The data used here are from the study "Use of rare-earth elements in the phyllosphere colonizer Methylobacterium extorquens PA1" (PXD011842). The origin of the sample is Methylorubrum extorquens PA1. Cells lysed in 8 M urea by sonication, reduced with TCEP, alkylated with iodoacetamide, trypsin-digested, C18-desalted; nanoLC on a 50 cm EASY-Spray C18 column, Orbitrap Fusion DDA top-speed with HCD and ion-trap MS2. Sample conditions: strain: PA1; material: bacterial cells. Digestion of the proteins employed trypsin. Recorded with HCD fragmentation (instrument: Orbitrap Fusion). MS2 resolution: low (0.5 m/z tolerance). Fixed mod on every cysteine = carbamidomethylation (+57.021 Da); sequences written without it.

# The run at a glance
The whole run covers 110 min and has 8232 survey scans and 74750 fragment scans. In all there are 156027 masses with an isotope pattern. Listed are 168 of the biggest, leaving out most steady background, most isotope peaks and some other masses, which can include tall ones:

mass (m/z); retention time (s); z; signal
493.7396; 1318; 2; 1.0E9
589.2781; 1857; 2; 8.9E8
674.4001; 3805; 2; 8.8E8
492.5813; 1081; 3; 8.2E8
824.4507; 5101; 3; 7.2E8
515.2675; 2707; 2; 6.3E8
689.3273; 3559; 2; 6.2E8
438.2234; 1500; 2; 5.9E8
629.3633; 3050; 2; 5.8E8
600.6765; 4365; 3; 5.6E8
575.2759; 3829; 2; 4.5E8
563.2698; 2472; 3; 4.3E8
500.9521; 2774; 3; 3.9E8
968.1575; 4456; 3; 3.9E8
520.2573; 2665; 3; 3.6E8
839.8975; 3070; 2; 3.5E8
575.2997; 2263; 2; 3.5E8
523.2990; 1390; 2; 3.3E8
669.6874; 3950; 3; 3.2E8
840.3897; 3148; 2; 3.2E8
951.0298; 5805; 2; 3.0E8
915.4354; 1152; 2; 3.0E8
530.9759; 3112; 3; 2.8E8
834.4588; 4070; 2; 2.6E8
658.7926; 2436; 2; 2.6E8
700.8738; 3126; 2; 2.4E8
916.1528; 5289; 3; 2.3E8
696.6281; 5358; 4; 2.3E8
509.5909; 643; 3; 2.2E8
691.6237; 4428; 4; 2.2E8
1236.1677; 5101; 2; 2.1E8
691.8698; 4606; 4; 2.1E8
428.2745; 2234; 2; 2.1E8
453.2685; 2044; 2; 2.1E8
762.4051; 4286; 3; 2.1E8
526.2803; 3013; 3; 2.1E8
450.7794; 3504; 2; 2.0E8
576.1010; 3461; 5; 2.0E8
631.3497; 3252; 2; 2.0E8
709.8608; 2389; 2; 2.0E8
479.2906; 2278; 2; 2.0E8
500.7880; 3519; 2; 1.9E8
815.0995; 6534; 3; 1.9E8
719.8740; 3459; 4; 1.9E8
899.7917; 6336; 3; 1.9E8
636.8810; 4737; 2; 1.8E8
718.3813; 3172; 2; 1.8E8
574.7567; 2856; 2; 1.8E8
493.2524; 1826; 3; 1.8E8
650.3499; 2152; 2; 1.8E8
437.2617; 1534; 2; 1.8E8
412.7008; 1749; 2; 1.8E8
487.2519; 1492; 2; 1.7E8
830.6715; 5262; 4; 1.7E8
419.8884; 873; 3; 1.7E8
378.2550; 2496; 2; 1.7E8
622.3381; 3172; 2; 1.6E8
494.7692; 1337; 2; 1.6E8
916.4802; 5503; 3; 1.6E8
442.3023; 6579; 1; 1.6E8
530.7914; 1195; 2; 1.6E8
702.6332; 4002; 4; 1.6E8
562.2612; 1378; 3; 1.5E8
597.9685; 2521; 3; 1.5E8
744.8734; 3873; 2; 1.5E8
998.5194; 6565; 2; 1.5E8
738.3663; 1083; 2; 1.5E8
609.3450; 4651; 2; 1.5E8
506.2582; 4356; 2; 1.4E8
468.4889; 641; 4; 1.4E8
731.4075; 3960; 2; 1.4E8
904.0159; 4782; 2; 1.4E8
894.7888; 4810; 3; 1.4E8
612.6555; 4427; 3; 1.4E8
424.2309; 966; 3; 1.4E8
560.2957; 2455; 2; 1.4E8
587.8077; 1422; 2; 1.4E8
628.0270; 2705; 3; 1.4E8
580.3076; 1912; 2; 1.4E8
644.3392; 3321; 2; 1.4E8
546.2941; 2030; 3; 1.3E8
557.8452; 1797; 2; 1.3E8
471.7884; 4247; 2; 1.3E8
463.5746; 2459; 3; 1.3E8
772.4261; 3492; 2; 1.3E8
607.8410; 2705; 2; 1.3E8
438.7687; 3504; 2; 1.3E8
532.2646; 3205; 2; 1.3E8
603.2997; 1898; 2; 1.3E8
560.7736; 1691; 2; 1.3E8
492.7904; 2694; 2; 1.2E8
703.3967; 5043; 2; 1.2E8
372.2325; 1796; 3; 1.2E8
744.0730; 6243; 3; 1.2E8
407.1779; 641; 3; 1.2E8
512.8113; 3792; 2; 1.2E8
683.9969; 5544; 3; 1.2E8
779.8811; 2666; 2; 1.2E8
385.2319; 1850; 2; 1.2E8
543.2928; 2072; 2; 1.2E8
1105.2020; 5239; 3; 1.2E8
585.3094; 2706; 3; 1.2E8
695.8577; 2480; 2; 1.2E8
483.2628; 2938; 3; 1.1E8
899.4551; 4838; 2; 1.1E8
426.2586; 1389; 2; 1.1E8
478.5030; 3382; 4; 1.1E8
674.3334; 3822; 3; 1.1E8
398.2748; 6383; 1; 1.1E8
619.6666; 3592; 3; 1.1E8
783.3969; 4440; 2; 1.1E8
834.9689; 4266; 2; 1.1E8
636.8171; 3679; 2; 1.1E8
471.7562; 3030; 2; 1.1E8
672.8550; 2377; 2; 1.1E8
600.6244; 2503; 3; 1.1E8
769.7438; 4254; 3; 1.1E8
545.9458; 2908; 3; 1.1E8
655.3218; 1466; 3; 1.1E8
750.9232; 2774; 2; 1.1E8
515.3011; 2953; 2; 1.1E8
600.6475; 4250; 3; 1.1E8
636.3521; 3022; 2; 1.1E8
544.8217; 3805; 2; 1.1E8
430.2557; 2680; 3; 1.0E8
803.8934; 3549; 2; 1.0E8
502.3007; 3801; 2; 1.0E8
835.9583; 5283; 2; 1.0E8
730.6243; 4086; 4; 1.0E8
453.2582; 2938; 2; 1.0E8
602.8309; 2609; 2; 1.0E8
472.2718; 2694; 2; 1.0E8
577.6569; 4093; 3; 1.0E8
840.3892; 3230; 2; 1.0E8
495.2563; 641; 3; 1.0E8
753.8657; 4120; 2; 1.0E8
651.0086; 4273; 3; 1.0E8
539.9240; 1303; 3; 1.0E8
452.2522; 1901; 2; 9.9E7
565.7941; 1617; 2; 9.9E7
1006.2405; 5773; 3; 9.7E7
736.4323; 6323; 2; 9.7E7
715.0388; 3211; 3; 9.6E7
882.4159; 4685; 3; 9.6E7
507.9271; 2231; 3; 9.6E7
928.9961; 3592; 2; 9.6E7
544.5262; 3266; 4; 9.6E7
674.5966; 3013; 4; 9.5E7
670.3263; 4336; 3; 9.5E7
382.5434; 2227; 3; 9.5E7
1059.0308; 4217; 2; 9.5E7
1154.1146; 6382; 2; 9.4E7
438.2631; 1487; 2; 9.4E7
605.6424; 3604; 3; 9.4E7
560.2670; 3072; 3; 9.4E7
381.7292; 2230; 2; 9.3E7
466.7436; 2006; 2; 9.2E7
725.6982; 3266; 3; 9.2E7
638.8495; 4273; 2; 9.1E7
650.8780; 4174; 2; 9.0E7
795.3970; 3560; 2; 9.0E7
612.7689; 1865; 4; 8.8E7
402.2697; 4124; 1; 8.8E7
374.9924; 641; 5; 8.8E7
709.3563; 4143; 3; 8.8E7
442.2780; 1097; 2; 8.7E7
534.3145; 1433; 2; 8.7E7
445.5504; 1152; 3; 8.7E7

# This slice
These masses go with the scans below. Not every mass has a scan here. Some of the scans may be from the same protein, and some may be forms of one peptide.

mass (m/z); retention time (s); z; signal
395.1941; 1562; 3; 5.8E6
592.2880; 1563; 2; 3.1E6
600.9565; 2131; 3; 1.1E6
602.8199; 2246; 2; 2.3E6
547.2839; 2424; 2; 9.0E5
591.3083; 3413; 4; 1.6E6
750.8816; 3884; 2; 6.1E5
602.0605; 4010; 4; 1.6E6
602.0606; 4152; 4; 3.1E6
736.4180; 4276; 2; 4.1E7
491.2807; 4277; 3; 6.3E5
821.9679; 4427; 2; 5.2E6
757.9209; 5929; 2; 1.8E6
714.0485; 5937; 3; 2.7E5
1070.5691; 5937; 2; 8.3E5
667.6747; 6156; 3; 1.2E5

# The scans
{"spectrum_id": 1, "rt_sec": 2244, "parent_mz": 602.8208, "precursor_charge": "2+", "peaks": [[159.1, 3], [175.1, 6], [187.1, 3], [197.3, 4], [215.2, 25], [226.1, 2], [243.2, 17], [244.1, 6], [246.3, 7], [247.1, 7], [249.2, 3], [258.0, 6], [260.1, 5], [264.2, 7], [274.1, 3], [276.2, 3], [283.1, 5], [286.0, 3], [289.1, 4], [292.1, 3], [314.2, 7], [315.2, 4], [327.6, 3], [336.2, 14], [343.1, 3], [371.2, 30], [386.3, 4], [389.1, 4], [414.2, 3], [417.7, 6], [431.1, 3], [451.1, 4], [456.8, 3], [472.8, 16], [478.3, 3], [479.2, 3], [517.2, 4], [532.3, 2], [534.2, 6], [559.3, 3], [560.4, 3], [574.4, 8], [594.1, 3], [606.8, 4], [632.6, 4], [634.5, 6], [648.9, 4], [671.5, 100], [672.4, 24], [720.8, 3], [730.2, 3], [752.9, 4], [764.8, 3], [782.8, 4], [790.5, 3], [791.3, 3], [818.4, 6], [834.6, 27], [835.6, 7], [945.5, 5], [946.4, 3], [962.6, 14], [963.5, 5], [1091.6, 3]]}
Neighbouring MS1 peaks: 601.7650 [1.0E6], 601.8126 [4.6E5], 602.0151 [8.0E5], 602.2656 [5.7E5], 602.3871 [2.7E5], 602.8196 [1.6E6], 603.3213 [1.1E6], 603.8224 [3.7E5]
Assignment: LEQYPGQLTR
Probability correct: 0.99
Ions assigned:
* 671.5 = y(6)
* 371.2 = b(3)
* 834.6 = y(7)
* 215.2 = a(2)
* 672.4 = y(6) isotope
* 243.2 = b(2)
* 472.8 = y(8)-H2O^2
* 336.2 = y(6)^2
* 962.6 = y(8)
* 574.4 = y(5)
* 835.6 = y(7) isotope
* 534.2 = b(4)
* 175.1 = y(1)
* 963.5 = y(8) isotope
* 945.5 = y(8)-NH3
* 276.2 = y(2)
* 1091.6 = y(9)
* 946.4 = y(8)-NH3 isotope

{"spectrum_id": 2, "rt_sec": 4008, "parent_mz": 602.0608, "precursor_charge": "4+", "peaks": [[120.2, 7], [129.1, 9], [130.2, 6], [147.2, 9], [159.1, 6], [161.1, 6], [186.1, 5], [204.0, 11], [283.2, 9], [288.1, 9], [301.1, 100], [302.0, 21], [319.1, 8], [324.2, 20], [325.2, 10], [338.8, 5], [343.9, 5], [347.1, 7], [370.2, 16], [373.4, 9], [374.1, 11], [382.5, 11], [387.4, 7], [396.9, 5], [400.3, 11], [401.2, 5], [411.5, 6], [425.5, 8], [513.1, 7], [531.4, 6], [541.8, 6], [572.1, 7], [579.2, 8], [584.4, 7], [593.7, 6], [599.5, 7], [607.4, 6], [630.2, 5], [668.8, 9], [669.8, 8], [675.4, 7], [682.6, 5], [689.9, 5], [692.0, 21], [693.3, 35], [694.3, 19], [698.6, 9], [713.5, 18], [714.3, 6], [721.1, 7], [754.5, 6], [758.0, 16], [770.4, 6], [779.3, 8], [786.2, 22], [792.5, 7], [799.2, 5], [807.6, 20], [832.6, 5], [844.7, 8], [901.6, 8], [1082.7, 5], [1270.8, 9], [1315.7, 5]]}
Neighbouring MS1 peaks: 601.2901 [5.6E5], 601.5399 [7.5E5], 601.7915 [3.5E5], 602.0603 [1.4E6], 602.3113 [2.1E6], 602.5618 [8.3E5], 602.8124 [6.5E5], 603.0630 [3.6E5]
Assignment: WHPGTNVGMGK[Carbamyl]DHTLFALVPGK
Probability correct: 0.85
Ions assigned:
* 301.1 = y(3)
* 693.3 = b(6)
* 807.6 = y(15)^2
* 324.2 = b(2)
* 694.3 = b(6) isotope
* 713.5 = y(13)^2
* 204.0 = y(2)
* 400.3 = y(4)
* 147.2 = y(1)
* 283.2 = y(3)-H2O
* 129.1 = y(1)-H2O
* 579.2 = b(5)
* 779.3 = y(14)^2
* 844.7 = y(8)
* 425.5 = b(8)^2
* 584.4 = y(6)
* 120.2 = imm. F
* 792.5 = b(7)
* 599.5 = y(11)^2
* 186.1 = y(2)-H2O
* 396.9 = b(7)^2
* 1082.7 = y(10)

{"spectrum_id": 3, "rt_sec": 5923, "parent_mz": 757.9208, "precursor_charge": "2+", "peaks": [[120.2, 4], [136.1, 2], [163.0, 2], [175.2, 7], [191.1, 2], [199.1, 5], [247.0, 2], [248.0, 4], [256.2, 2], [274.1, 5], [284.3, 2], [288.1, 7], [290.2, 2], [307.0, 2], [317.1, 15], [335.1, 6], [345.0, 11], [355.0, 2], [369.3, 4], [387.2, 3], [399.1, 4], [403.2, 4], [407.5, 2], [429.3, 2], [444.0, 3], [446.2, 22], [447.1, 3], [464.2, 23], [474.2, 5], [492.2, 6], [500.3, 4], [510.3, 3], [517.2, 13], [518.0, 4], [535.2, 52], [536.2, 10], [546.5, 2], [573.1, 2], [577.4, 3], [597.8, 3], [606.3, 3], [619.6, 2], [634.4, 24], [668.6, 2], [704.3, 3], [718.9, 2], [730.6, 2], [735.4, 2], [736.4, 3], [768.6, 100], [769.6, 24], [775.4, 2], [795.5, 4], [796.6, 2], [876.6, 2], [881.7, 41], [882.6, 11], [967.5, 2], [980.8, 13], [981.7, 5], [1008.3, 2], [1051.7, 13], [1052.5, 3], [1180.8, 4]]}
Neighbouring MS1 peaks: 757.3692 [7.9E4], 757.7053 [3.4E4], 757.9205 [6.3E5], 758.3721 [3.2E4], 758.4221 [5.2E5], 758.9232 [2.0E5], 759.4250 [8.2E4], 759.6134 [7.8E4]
Assignment: [Carbamyl]-FGSEAVIPGNIIVR
Probability correct: 0.90
Ions assigned:
* 768.6 = y(7)
* 535.2 = b(5)
* 881.7 = y(8)
* 769.6 = y(7) isotope
* 634.4 = b(6)
* 464.2 = b(4)
* 446.2 = b(4)-H2O
* 317.1 = b(3)-H2O
* 1051.7 = y(10)
* 517.2 = b(5)-H2O
* 980.8 = y(9)
* 882.6 = y(8) isotope
* 536.2 = b(5) isotope
* 175.2 = y(1)
* 335.1 = b(3)
* 981.7 = y(9) isotope
* 274.1 = y(2)
* 1180.8 = y(11)
* 369.3 = y(3)-H2O
* 518.0 = b(5)-H2O isotope
* 120.2 = imm. F
* 387.2 = y(3)
* 447.1 = b(4)-H2O isotope
* 606.3 = a(6)
* 256.2 = y(2)-H2O
* 191.1 = b(1)

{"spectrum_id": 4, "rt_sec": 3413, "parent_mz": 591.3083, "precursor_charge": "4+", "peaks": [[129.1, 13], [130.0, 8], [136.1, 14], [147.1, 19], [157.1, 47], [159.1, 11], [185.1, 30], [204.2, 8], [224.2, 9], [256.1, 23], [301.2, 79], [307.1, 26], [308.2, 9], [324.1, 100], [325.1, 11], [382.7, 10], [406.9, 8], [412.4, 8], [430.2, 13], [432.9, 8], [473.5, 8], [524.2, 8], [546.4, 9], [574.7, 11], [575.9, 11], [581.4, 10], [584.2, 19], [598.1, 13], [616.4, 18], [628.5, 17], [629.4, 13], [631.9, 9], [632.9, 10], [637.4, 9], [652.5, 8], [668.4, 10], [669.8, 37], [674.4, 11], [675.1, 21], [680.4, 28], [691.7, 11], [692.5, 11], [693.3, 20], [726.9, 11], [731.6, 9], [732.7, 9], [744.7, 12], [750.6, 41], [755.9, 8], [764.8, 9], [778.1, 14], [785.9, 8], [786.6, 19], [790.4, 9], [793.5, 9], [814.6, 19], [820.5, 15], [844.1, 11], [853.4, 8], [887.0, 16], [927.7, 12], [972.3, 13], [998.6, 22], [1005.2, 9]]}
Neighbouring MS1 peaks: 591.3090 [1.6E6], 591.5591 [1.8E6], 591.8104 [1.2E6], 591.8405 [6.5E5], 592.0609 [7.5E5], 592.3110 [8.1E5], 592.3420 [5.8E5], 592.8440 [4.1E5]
Against scan 2, this peptide measures about 43.01 Da lighter. Recurring here: scan 2's b(2), b(6), y(1), y(2) and y(3). Moved by the same mass, divided by the ion's charge: that scan's y(15)^2 to 785.9.
Assignment: WHPGTNVGMGKDHTLFALVPGK
Probability correct: 0.99
Ions assigned:
* 324.1 = b(2)
* 301.2 = y(3)
* 693.3 = b(6)
* 147.1 = y(1)
* 129.1 = y(1)-H2O
* 159.1 = imm. W
* 631.9 = b(12)-H2O^2
* 204.2 = y(2)
* 473.5 = y(9)^2 or b(13)^3
* 785.9 = y(15)^2

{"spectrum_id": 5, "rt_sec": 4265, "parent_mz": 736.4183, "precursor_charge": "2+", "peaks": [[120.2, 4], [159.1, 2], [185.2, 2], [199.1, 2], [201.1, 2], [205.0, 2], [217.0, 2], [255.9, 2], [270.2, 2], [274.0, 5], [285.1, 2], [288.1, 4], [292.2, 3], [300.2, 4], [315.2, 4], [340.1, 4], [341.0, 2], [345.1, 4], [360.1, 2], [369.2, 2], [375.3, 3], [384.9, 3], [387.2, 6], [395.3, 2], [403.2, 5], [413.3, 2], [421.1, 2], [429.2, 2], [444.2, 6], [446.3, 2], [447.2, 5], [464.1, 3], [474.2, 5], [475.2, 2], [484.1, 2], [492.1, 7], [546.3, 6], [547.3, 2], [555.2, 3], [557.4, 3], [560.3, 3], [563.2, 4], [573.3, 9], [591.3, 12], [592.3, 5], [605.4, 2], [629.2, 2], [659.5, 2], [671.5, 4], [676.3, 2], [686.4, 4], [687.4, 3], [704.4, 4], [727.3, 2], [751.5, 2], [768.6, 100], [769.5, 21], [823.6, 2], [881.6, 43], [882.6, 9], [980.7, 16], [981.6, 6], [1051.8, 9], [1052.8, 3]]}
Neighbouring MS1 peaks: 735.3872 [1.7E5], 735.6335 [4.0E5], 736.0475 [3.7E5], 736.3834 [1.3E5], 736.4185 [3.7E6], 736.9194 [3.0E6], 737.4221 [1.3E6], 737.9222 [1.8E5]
Relative to scan 3, the neutral mass is about 43.00 Da lighter. Shared peaks include scan 3's y(3), y(7), y(8), y(9) and y(10). Shifted by that mass: scan 3's b(3) to 292.2, b(4) to 421.1, b(5) to 492.1, b(6) to 591.3.
Assignment: FGSEAVIPGNIIVR
Probability correct: 0.99
Ions assigned:
* 768.6 = y(7)
* 881.6 = y(8)
* 769.5 = y(7) isotope
* 980.7 = y(9)
* 591.3 = b(6)
* 1051.8 = y(10)
* 573.3 = b(6)-H2O
* 882.6 = y(8) isotope
* 492.1 = b(5)
* 387.2 = y(3)
* 981.6 = y(9) isotope
* 403.2 = b(4)-H2O
* 474.2 = b(5)-H2O
* 592.3 = b(6) isotope
* 704.4 = b(7)
* 671.5 = y(6)
* 563.2 = a(6)
* 686.4 = b(7)-H2O
* 292.2 = b(3)
* 1052.8 = y(10) isotope
* 384.9 = y(7)^2
* 464.1 = a(5)
* 205.0 = b(2)
* 421.1 = b(4)

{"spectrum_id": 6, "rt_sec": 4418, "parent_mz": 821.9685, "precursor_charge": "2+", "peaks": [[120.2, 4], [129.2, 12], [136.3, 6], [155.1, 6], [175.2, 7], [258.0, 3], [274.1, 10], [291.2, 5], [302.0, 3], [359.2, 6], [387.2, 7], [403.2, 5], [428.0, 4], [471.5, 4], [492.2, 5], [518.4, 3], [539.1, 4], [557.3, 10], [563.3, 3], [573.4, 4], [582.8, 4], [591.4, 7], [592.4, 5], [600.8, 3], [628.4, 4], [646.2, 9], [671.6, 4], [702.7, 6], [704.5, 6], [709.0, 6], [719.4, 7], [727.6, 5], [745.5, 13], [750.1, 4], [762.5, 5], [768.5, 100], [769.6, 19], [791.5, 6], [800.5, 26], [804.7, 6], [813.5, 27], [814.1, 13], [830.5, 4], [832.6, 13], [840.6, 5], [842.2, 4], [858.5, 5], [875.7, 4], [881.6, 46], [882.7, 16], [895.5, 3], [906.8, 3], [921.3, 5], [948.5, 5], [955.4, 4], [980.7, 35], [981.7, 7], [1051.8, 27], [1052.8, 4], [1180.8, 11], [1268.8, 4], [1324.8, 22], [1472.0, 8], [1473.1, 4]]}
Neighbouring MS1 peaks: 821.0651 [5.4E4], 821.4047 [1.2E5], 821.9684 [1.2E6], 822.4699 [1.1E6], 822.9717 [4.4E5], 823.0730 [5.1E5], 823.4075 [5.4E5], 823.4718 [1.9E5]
Against scan 3, the neutral mass is about 128.10 Da heavier. Shared peaks include scan 3's y(1), y(2), y(7), y(8), y(9), y(10) and y(11). Moved by the same mass: that scan's b(6) to 762.5 (b(7) here).
Assignment: [Carbamyl]-KFGSEAVIPGNIIVR
Probability correct: 0.80
Runners-up: K[Carbamyl]FGSEAVIPGNIIVR (confidence 0.10)
The site of the modification is ambiguous.
Ions assigned (top candidate):
* 768.5 = y(7)
* 881.6 = y(8)
* 980.7 = y(9)
* 1051.8 = y(10)
* 1324.8 = y(13)
* 769.6 = y(7) isotope
* 882.7 = y(8) isotope
* 745.5 = b(7)-NH3
* 1180.8 = y(11)
* 274.1 = y(2)
* 646.2 = b(6)-NH3
* 1472.0 = y(14)
* 175.2 = y(1)
* 981.7 = y(9) isotope
* 359.2 = b(3)-NH3
* 858.5 = b(8)-NH3
* 291.2 = a(2)
* 762.5 = b(7)
* 1473.1 = y(14) isotope
* 671.6 = y(6)
* 1052.8 = y(10) isotope
* 120.2 = imm. F

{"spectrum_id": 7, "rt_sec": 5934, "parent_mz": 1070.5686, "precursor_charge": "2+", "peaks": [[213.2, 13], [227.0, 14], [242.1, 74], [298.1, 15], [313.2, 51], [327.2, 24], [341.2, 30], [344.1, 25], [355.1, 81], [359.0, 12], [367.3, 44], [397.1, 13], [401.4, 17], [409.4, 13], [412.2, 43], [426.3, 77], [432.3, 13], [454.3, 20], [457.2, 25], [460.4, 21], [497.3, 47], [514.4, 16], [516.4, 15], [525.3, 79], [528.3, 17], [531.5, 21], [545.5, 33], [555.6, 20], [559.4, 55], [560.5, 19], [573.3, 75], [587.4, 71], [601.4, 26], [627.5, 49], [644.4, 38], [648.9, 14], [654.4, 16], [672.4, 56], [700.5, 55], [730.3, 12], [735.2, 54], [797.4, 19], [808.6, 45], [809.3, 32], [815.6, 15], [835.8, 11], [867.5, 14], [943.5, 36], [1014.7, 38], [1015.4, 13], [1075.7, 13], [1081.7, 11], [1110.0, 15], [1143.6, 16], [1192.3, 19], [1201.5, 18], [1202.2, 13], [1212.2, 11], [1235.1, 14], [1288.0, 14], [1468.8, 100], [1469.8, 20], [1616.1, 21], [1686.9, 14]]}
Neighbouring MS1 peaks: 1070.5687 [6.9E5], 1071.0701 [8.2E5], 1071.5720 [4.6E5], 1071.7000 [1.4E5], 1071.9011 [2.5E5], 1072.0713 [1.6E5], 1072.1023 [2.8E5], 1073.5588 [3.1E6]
Assignment: GALLVAFPDIEAGADLPESVR
Probability correct: 0.99
Ions assigned:
* 1468.8 = y(14)
* 355.1 = b(4)
* 525.3 = b(6)
* 426.3 = a(5)
* 242.1 = b(3)
* 587.4 = y(5)
* 672.4 = b(7)
* 700.5 = y(6)
* 735.2 = y(14)^2
* 808.6 = y(15)^2
* 644.4 = a(7)
* 1014.7 = y(10)
* 943.5 = y(9)
* 327.2 = a(4)
* 454.3 = b(5)
* 1469.8 = y(14) isotope
* 797.4 = y(7)-H2O
* 654.4 = b(7)-H2O
* 1143.6 = y(11)
* 815.6 = y(7)
* 1686.9 = y(16)

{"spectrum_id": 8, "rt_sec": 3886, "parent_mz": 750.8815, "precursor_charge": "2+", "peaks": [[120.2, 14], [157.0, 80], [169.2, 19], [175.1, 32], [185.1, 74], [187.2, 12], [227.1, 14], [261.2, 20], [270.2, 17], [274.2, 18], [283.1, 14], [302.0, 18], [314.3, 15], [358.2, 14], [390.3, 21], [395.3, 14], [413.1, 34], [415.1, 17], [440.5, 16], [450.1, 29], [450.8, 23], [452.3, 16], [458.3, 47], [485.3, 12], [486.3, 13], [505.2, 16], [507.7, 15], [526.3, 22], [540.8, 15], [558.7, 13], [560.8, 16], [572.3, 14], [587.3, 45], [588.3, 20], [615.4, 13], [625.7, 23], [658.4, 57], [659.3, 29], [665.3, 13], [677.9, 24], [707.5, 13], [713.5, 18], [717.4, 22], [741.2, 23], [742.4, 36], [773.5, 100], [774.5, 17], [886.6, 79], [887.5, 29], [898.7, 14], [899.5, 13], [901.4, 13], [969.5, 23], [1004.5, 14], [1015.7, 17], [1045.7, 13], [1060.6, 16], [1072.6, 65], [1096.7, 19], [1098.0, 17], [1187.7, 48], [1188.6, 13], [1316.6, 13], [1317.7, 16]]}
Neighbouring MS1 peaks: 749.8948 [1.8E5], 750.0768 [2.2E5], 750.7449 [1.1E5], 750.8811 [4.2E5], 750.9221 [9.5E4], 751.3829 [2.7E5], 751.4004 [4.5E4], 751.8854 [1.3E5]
Assignment: ALEDGELDAEAIVR
Probability correct: 0.99
Ions assigned:
* 773.5 = y(7)
* 157.0 = a(2) or y(1)-H2O
* 886.6 = y(8)
* 185.1 = b(2)
* 1072.6 = y(10)
* 658.4 = y(6)
* 1187.7 = y(11)
* 458.3 = y(4)
* 587.3 = y(5)
* 175.1 = y(1)
* 887.5 = y(8) isotope
* 659.3 = y(6) isotope
* 588.3 = y(5) isotope
* 274.2 = y(2)
* 774.5 = y(7) isotope
* 1015.7 = y(9)
* 314.3 = b(3)
* 1316.6 = y(12)
* 486.3 = b(5)
* 615.4 = b(6)
* 1188.6 = y(11) isotope

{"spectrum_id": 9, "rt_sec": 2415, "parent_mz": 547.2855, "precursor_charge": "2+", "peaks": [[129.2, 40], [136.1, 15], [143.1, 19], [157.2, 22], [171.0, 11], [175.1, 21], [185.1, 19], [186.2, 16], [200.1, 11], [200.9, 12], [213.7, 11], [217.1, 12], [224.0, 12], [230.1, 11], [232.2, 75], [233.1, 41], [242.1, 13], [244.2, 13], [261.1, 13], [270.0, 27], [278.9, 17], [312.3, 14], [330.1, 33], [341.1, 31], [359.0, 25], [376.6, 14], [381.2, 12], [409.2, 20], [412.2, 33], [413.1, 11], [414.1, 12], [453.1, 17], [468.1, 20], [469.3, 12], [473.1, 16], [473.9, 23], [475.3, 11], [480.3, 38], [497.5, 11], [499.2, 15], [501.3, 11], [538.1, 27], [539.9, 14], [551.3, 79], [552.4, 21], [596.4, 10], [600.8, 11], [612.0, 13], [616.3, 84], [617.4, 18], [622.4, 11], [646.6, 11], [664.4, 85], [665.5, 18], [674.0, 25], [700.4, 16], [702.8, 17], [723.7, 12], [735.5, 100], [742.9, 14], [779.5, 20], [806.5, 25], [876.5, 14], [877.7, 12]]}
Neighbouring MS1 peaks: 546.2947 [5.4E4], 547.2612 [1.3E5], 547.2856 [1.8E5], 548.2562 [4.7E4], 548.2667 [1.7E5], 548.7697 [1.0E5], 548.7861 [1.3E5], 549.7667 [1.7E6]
Assignment: ESAAAIAAYAR
Probability correct: 0.99
Ions assigned:
* 735.5 = y(7)
* 664.4 = y(6)
* 551.3 = y(5)
* 480.3 = y(4)
* 412.2 = b(5)-H2O
* 341.1 = b(4)-H2O
* 270.0 = b(3)-H2O
* 806.5 = y(8)
* 359.0 = b(4)
* 552.4 = y(5) isotope
* 175.1 = y(1)
* 409.2 = y(3)
* 665.5 = y(6) isotope
* 136.1 = imm. Y
* 217.1 = b(2)
* 413.1 = b(5)-H2O isotope

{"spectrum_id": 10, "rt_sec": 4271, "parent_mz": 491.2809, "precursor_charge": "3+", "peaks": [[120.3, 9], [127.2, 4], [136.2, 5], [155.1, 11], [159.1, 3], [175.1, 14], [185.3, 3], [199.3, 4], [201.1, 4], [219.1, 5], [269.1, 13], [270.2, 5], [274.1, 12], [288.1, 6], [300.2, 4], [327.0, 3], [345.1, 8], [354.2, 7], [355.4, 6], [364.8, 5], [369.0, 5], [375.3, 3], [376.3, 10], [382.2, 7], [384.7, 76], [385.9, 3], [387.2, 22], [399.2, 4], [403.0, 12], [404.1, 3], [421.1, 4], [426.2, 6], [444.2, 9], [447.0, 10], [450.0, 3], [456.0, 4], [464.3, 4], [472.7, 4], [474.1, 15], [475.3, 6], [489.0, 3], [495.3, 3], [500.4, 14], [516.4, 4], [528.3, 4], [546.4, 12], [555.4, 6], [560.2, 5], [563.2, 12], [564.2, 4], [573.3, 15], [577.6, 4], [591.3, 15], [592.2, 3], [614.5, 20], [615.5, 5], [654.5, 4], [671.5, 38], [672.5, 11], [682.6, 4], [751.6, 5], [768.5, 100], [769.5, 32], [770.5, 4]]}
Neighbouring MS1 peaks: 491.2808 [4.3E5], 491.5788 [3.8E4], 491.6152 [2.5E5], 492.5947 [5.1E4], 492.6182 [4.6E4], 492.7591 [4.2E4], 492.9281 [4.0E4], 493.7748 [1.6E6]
The same neutral mass as scan 5, at another charge and at about the same time. The peaks in common include that scan's b(4), b(6), y(3), y(6), y(7) and y(7)^2.
Assignment: FGSEAVIPGNIIVR
Probability correct: 0.99
Ions assigned:
* 768.5 = y(7)
* 384.7 = y(7)^2
* 671.5 = y(6)
* 769.5 = y(7) isotope
* 387.2 = y(3)
* 614.5 = y(5)
* 474.1 = b(5)-H2O
* 573.3 = b(6)-H2O
* 591.3 = b(6)
* 500.4 = y(4)
* 175.1 = y(1)
* 403.0 = b(4)-H2O
* 274.1 = y(2) or b(3)-H2O
* 563.2 = a(6)
* 672.5 = y(6) isotope
* 475.3 = b(5)-H2O isotope
* 615.5 = y(5) isotope
* 421.1 = b(4)
* 592.2 = b(6) isotope
* 404.1 = b(4)-H2O isotope

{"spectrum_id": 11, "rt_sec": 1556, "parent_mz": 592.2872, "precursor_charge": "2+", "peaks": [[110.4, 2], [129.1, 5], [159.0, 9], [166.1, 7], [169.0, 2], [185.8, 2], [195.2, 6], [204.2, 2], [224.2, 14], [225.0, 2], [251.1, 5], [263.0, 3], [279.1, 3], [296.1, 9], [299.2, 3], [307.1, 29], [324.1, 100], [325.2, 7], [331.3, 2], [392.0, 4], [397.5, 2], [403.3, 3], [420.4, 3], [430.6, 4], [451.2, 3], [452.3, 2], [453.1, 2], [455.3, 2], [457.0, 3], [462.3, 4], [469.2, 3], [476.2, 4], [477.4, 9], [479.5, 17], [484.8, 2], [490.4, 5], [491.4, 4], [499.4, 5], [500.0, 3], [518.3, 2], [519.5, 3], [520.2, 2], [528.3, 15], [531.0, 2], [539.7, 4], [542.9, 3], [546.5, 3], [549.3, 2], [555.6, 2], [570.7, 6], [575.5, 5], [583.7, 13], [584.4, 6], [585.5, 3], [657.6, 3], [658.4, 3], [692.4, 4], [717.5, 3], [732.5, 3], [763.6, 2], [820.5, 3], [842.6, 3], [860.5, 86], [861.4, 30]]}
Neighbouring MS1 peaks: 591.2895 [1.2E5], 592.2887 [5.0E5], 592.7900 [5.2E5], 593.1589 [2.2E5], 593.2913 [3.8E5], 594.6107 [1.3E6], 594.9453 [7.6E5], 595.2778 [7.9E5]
Assignment: WHPGTNVGMGK
Probability correct: 0.99
Ions assigned:
* 324.1 = b(2)
* 860.5 = y(9)
* 861.4 = y(9) isotope
* 307.1 = b(2)-NH3
* 296.1 = a(2)
* 129.1 = y(1)-H2O
* 403.3 = b(3)-H2O
* 204.2 = y(2)

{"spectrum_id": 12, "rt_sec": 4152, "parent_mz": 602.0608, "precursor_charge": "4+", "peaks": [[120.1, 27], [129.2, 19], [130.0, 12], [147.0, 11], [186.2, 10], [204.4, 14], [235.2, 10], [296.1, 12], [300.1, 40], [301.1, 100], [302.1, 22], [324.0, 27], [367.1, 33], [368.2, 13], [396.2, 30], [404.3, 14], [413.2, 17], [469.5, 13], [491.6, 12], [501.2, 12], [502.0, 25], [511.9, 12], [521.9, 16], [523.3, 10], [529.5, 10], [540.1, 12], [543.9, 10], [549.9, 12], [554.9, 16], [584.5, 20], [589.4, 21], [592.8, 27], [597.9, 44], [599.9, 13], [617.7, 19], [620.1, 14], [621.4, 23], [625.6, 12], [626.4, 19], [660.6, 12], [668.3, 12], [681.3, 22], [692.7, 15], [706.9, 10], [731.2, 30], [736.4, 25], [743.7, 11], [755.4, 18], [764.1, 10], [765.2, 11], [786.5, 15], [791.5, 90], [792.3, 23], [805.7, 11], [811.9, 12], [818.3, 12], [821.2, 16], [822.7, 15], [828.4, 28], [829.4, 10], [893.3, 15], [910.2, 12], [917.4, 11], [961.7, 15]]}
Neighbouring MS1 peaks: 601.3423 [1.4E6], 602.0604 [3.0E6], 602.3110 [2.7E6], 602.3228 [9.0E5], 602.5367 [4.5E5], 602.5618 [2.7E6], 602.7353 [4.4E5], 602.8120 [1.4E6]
Assignment: [Carbamyl]-WHPGTNVGMGKDHTLFALVPGK
Probability correct: 0.35
Ions assigned:
* 301.1 = y(3)
* 597.9 = parent-H2O^4
* 367.1 = b(2)
* 731.2 = b(13)^2 or y(7)
* 120.1 = imm. F
* 736.4 = b(6)
* 584.5 = y(6)
* 818.3 = b(7)-NH3
* 147.0 = y(1)

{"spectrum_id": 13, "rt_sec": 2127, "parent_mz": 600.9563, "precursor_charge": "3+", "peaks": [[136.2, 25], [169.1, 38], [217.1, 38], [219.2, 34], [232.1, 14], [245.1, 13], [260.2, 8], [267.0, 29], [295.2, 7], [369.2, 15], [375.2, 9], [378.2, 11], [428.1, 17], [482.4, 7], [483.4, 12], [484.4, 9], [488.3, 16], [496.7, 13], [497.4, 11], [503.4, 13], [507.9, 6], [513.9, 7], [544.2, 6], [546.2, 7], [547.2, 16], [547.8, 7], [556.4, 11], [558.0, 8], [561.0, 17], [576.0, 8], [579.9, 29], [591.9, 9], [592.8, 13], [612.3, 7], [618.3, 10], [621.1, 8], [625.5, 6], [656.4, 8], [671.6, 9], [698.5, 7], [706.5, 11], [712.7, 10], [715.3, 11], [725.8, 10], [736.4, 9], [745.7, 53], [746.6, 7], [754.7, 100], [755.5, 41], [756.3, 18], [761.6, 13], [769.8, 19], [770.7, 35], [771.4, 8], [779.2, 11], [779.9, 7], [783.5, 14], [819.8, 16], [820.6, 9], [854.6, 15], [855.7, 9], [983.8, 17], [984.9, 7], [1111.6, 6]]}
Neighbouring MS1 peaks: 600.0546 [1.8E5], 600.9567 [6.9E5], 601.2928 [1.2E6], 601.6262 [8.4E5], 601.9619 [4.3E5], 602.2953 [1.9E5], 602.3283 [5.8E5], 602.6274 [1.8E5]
Assignment: LMQSTEEQVGSEIHGR
Probability correct: 0.99
Ions assigned:
* 217.1 = a(2)
* 428.1 = y(8)^2
* 369.2 = y(3)
* 854.6 = y(8)
* 232.1 = y(2)
* 245.1 = b(2)
* 779.2 = y(14)^2
* 556.4 = y(10)^2
* 715.3 = y(13)^2
* 671.6 = y(12)^2
* 855.7 = y(8) isotope
* 621.1 = y(11)^2
* 698.5 = y(6)
* 482.4 = y(4)
* 544.2 = b(5)-NH3
* 1111.6 = y(10)

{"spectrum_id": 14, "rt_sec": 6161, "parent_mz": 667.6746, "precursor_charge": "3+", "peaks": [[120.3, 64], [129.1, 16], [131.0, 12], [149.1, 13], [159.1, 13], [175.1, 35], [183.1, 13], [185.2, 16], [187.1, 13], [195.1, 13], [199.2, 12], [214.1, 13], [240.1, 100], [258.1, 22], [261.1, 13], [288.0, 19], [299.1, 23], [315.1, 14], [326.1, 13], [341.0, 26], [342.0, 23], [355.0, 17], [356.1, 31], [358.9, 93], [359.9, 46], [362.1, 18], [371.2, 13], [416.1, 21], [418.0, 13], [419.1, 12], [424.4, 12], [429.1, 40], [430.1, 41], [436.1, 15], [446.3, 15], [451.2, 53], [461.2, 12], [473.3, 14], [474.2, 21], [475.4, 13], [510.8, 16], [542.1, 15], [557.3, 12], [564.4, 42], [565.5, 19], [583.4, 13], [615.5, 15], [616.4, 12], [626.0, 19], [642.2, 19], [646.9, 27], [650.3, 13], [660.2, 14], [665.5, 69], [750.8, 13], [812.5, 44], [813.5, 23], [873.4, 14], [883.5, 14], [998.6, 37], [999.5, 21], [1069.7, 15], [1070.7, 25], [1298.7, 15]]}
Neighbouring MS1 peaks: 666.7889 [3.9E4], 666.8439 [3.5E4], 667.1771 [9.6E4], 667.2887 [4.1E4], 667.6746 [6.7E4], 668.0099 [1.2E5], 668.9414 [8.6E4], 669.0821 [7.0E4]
Assignment: GTVIGGFAGATADAFTLFER
Probability correct: 0.99
Ions assigned:
* 240.1 = b(3)-H2O
* 665.5 = y(5)
* 120.3 = imm. F
* 451.2 = y(3)
* 812.5 = y(6)
* 564.4 = y(4)
* 998.6 = y(8)
* 175.1 = y(1)
* 813.5 = y(6) isotope
* 258.1 = b(3)
* 999.5 = y(8) isotope
* 565.5 = y(4) isotope
* 1298.7 = y(12)
* 1069.7 = y(9)
* 883.5 = y(7)
* 159.1 = b(2)
* 650.3 = y(12)^2
* 371.2 = b(4)
* 131.0 = a(2)

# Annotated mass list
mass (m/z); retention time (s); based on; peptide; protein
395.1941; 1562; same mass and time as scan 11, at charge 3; WHPGTNVGMGK; rpmA
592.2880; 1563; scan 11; WHPGTNVGMGK; rpmA
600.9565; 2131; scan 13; LMQSTEEQVGSEIHGR; RNA polymerase factor sigma-32 (A0A1S1P8Y3)
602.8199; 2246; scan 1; LEQYPGQLTR; hslV
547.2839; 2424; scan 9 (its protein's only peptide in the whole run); ESAAAIAAYAR; vapC (rests on one peptide)
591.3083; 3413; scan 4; WHPGTNVGMGKDHTLFALVPGK; rpmA
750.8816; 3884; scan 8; ALEDGELDAEAIVR; hslV
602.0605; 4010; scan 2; WHPGTNVGMGK[Carbamyl]DHTLFALVPGK; rpmA
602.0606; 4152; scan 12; [Carbamyl]-WHPGTNVGMGKDHTLFALVPGK (only a guess); rpmA, if the peptide is right
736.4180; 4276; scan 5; FGSEAVIPGNIIVR; rpmA
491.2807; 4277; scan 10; FGSEAVIPGNIIVR; rpmA
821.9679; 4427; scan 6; [Carbamyl]-KFGSEAVIPGNIIVR (site uncertain); rpmA
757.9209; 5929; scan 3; [Carbamyl]-FGSEAVIPGNIIVR; rpmA
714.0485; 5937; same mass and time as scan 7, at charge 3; GALLVAFPDIEAGADLPESVR; Serine hydrolase family protein (A0A2N9AU16)
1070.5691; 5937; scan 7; GALLVAFPDIEAGADLPESVR; Serine hydrolase family protein (A0A2N9AU16)
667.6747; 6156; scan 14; GTVIGGFAGATADAFTLFER; hslV

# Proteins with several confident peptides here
- Scans 1, 8 and 14: 3 peptides of ATP-dependent protease subunit HslV (hslV, A9W0F2, Methylorubrum extorquens). These scans cover residues 53-72, 77-86 and 148-161 of its 186 residues.
- Scans 2, 3, 4, 5, 6, 10 and 11: 4 peptides of Large ribosomal subunit protein bL27 (rpmA, A9VYM7, Methylorubrum extorquens). These scans cover residues 25-39 and 45-66 of its 88 residues. Scan 12 may belong here too.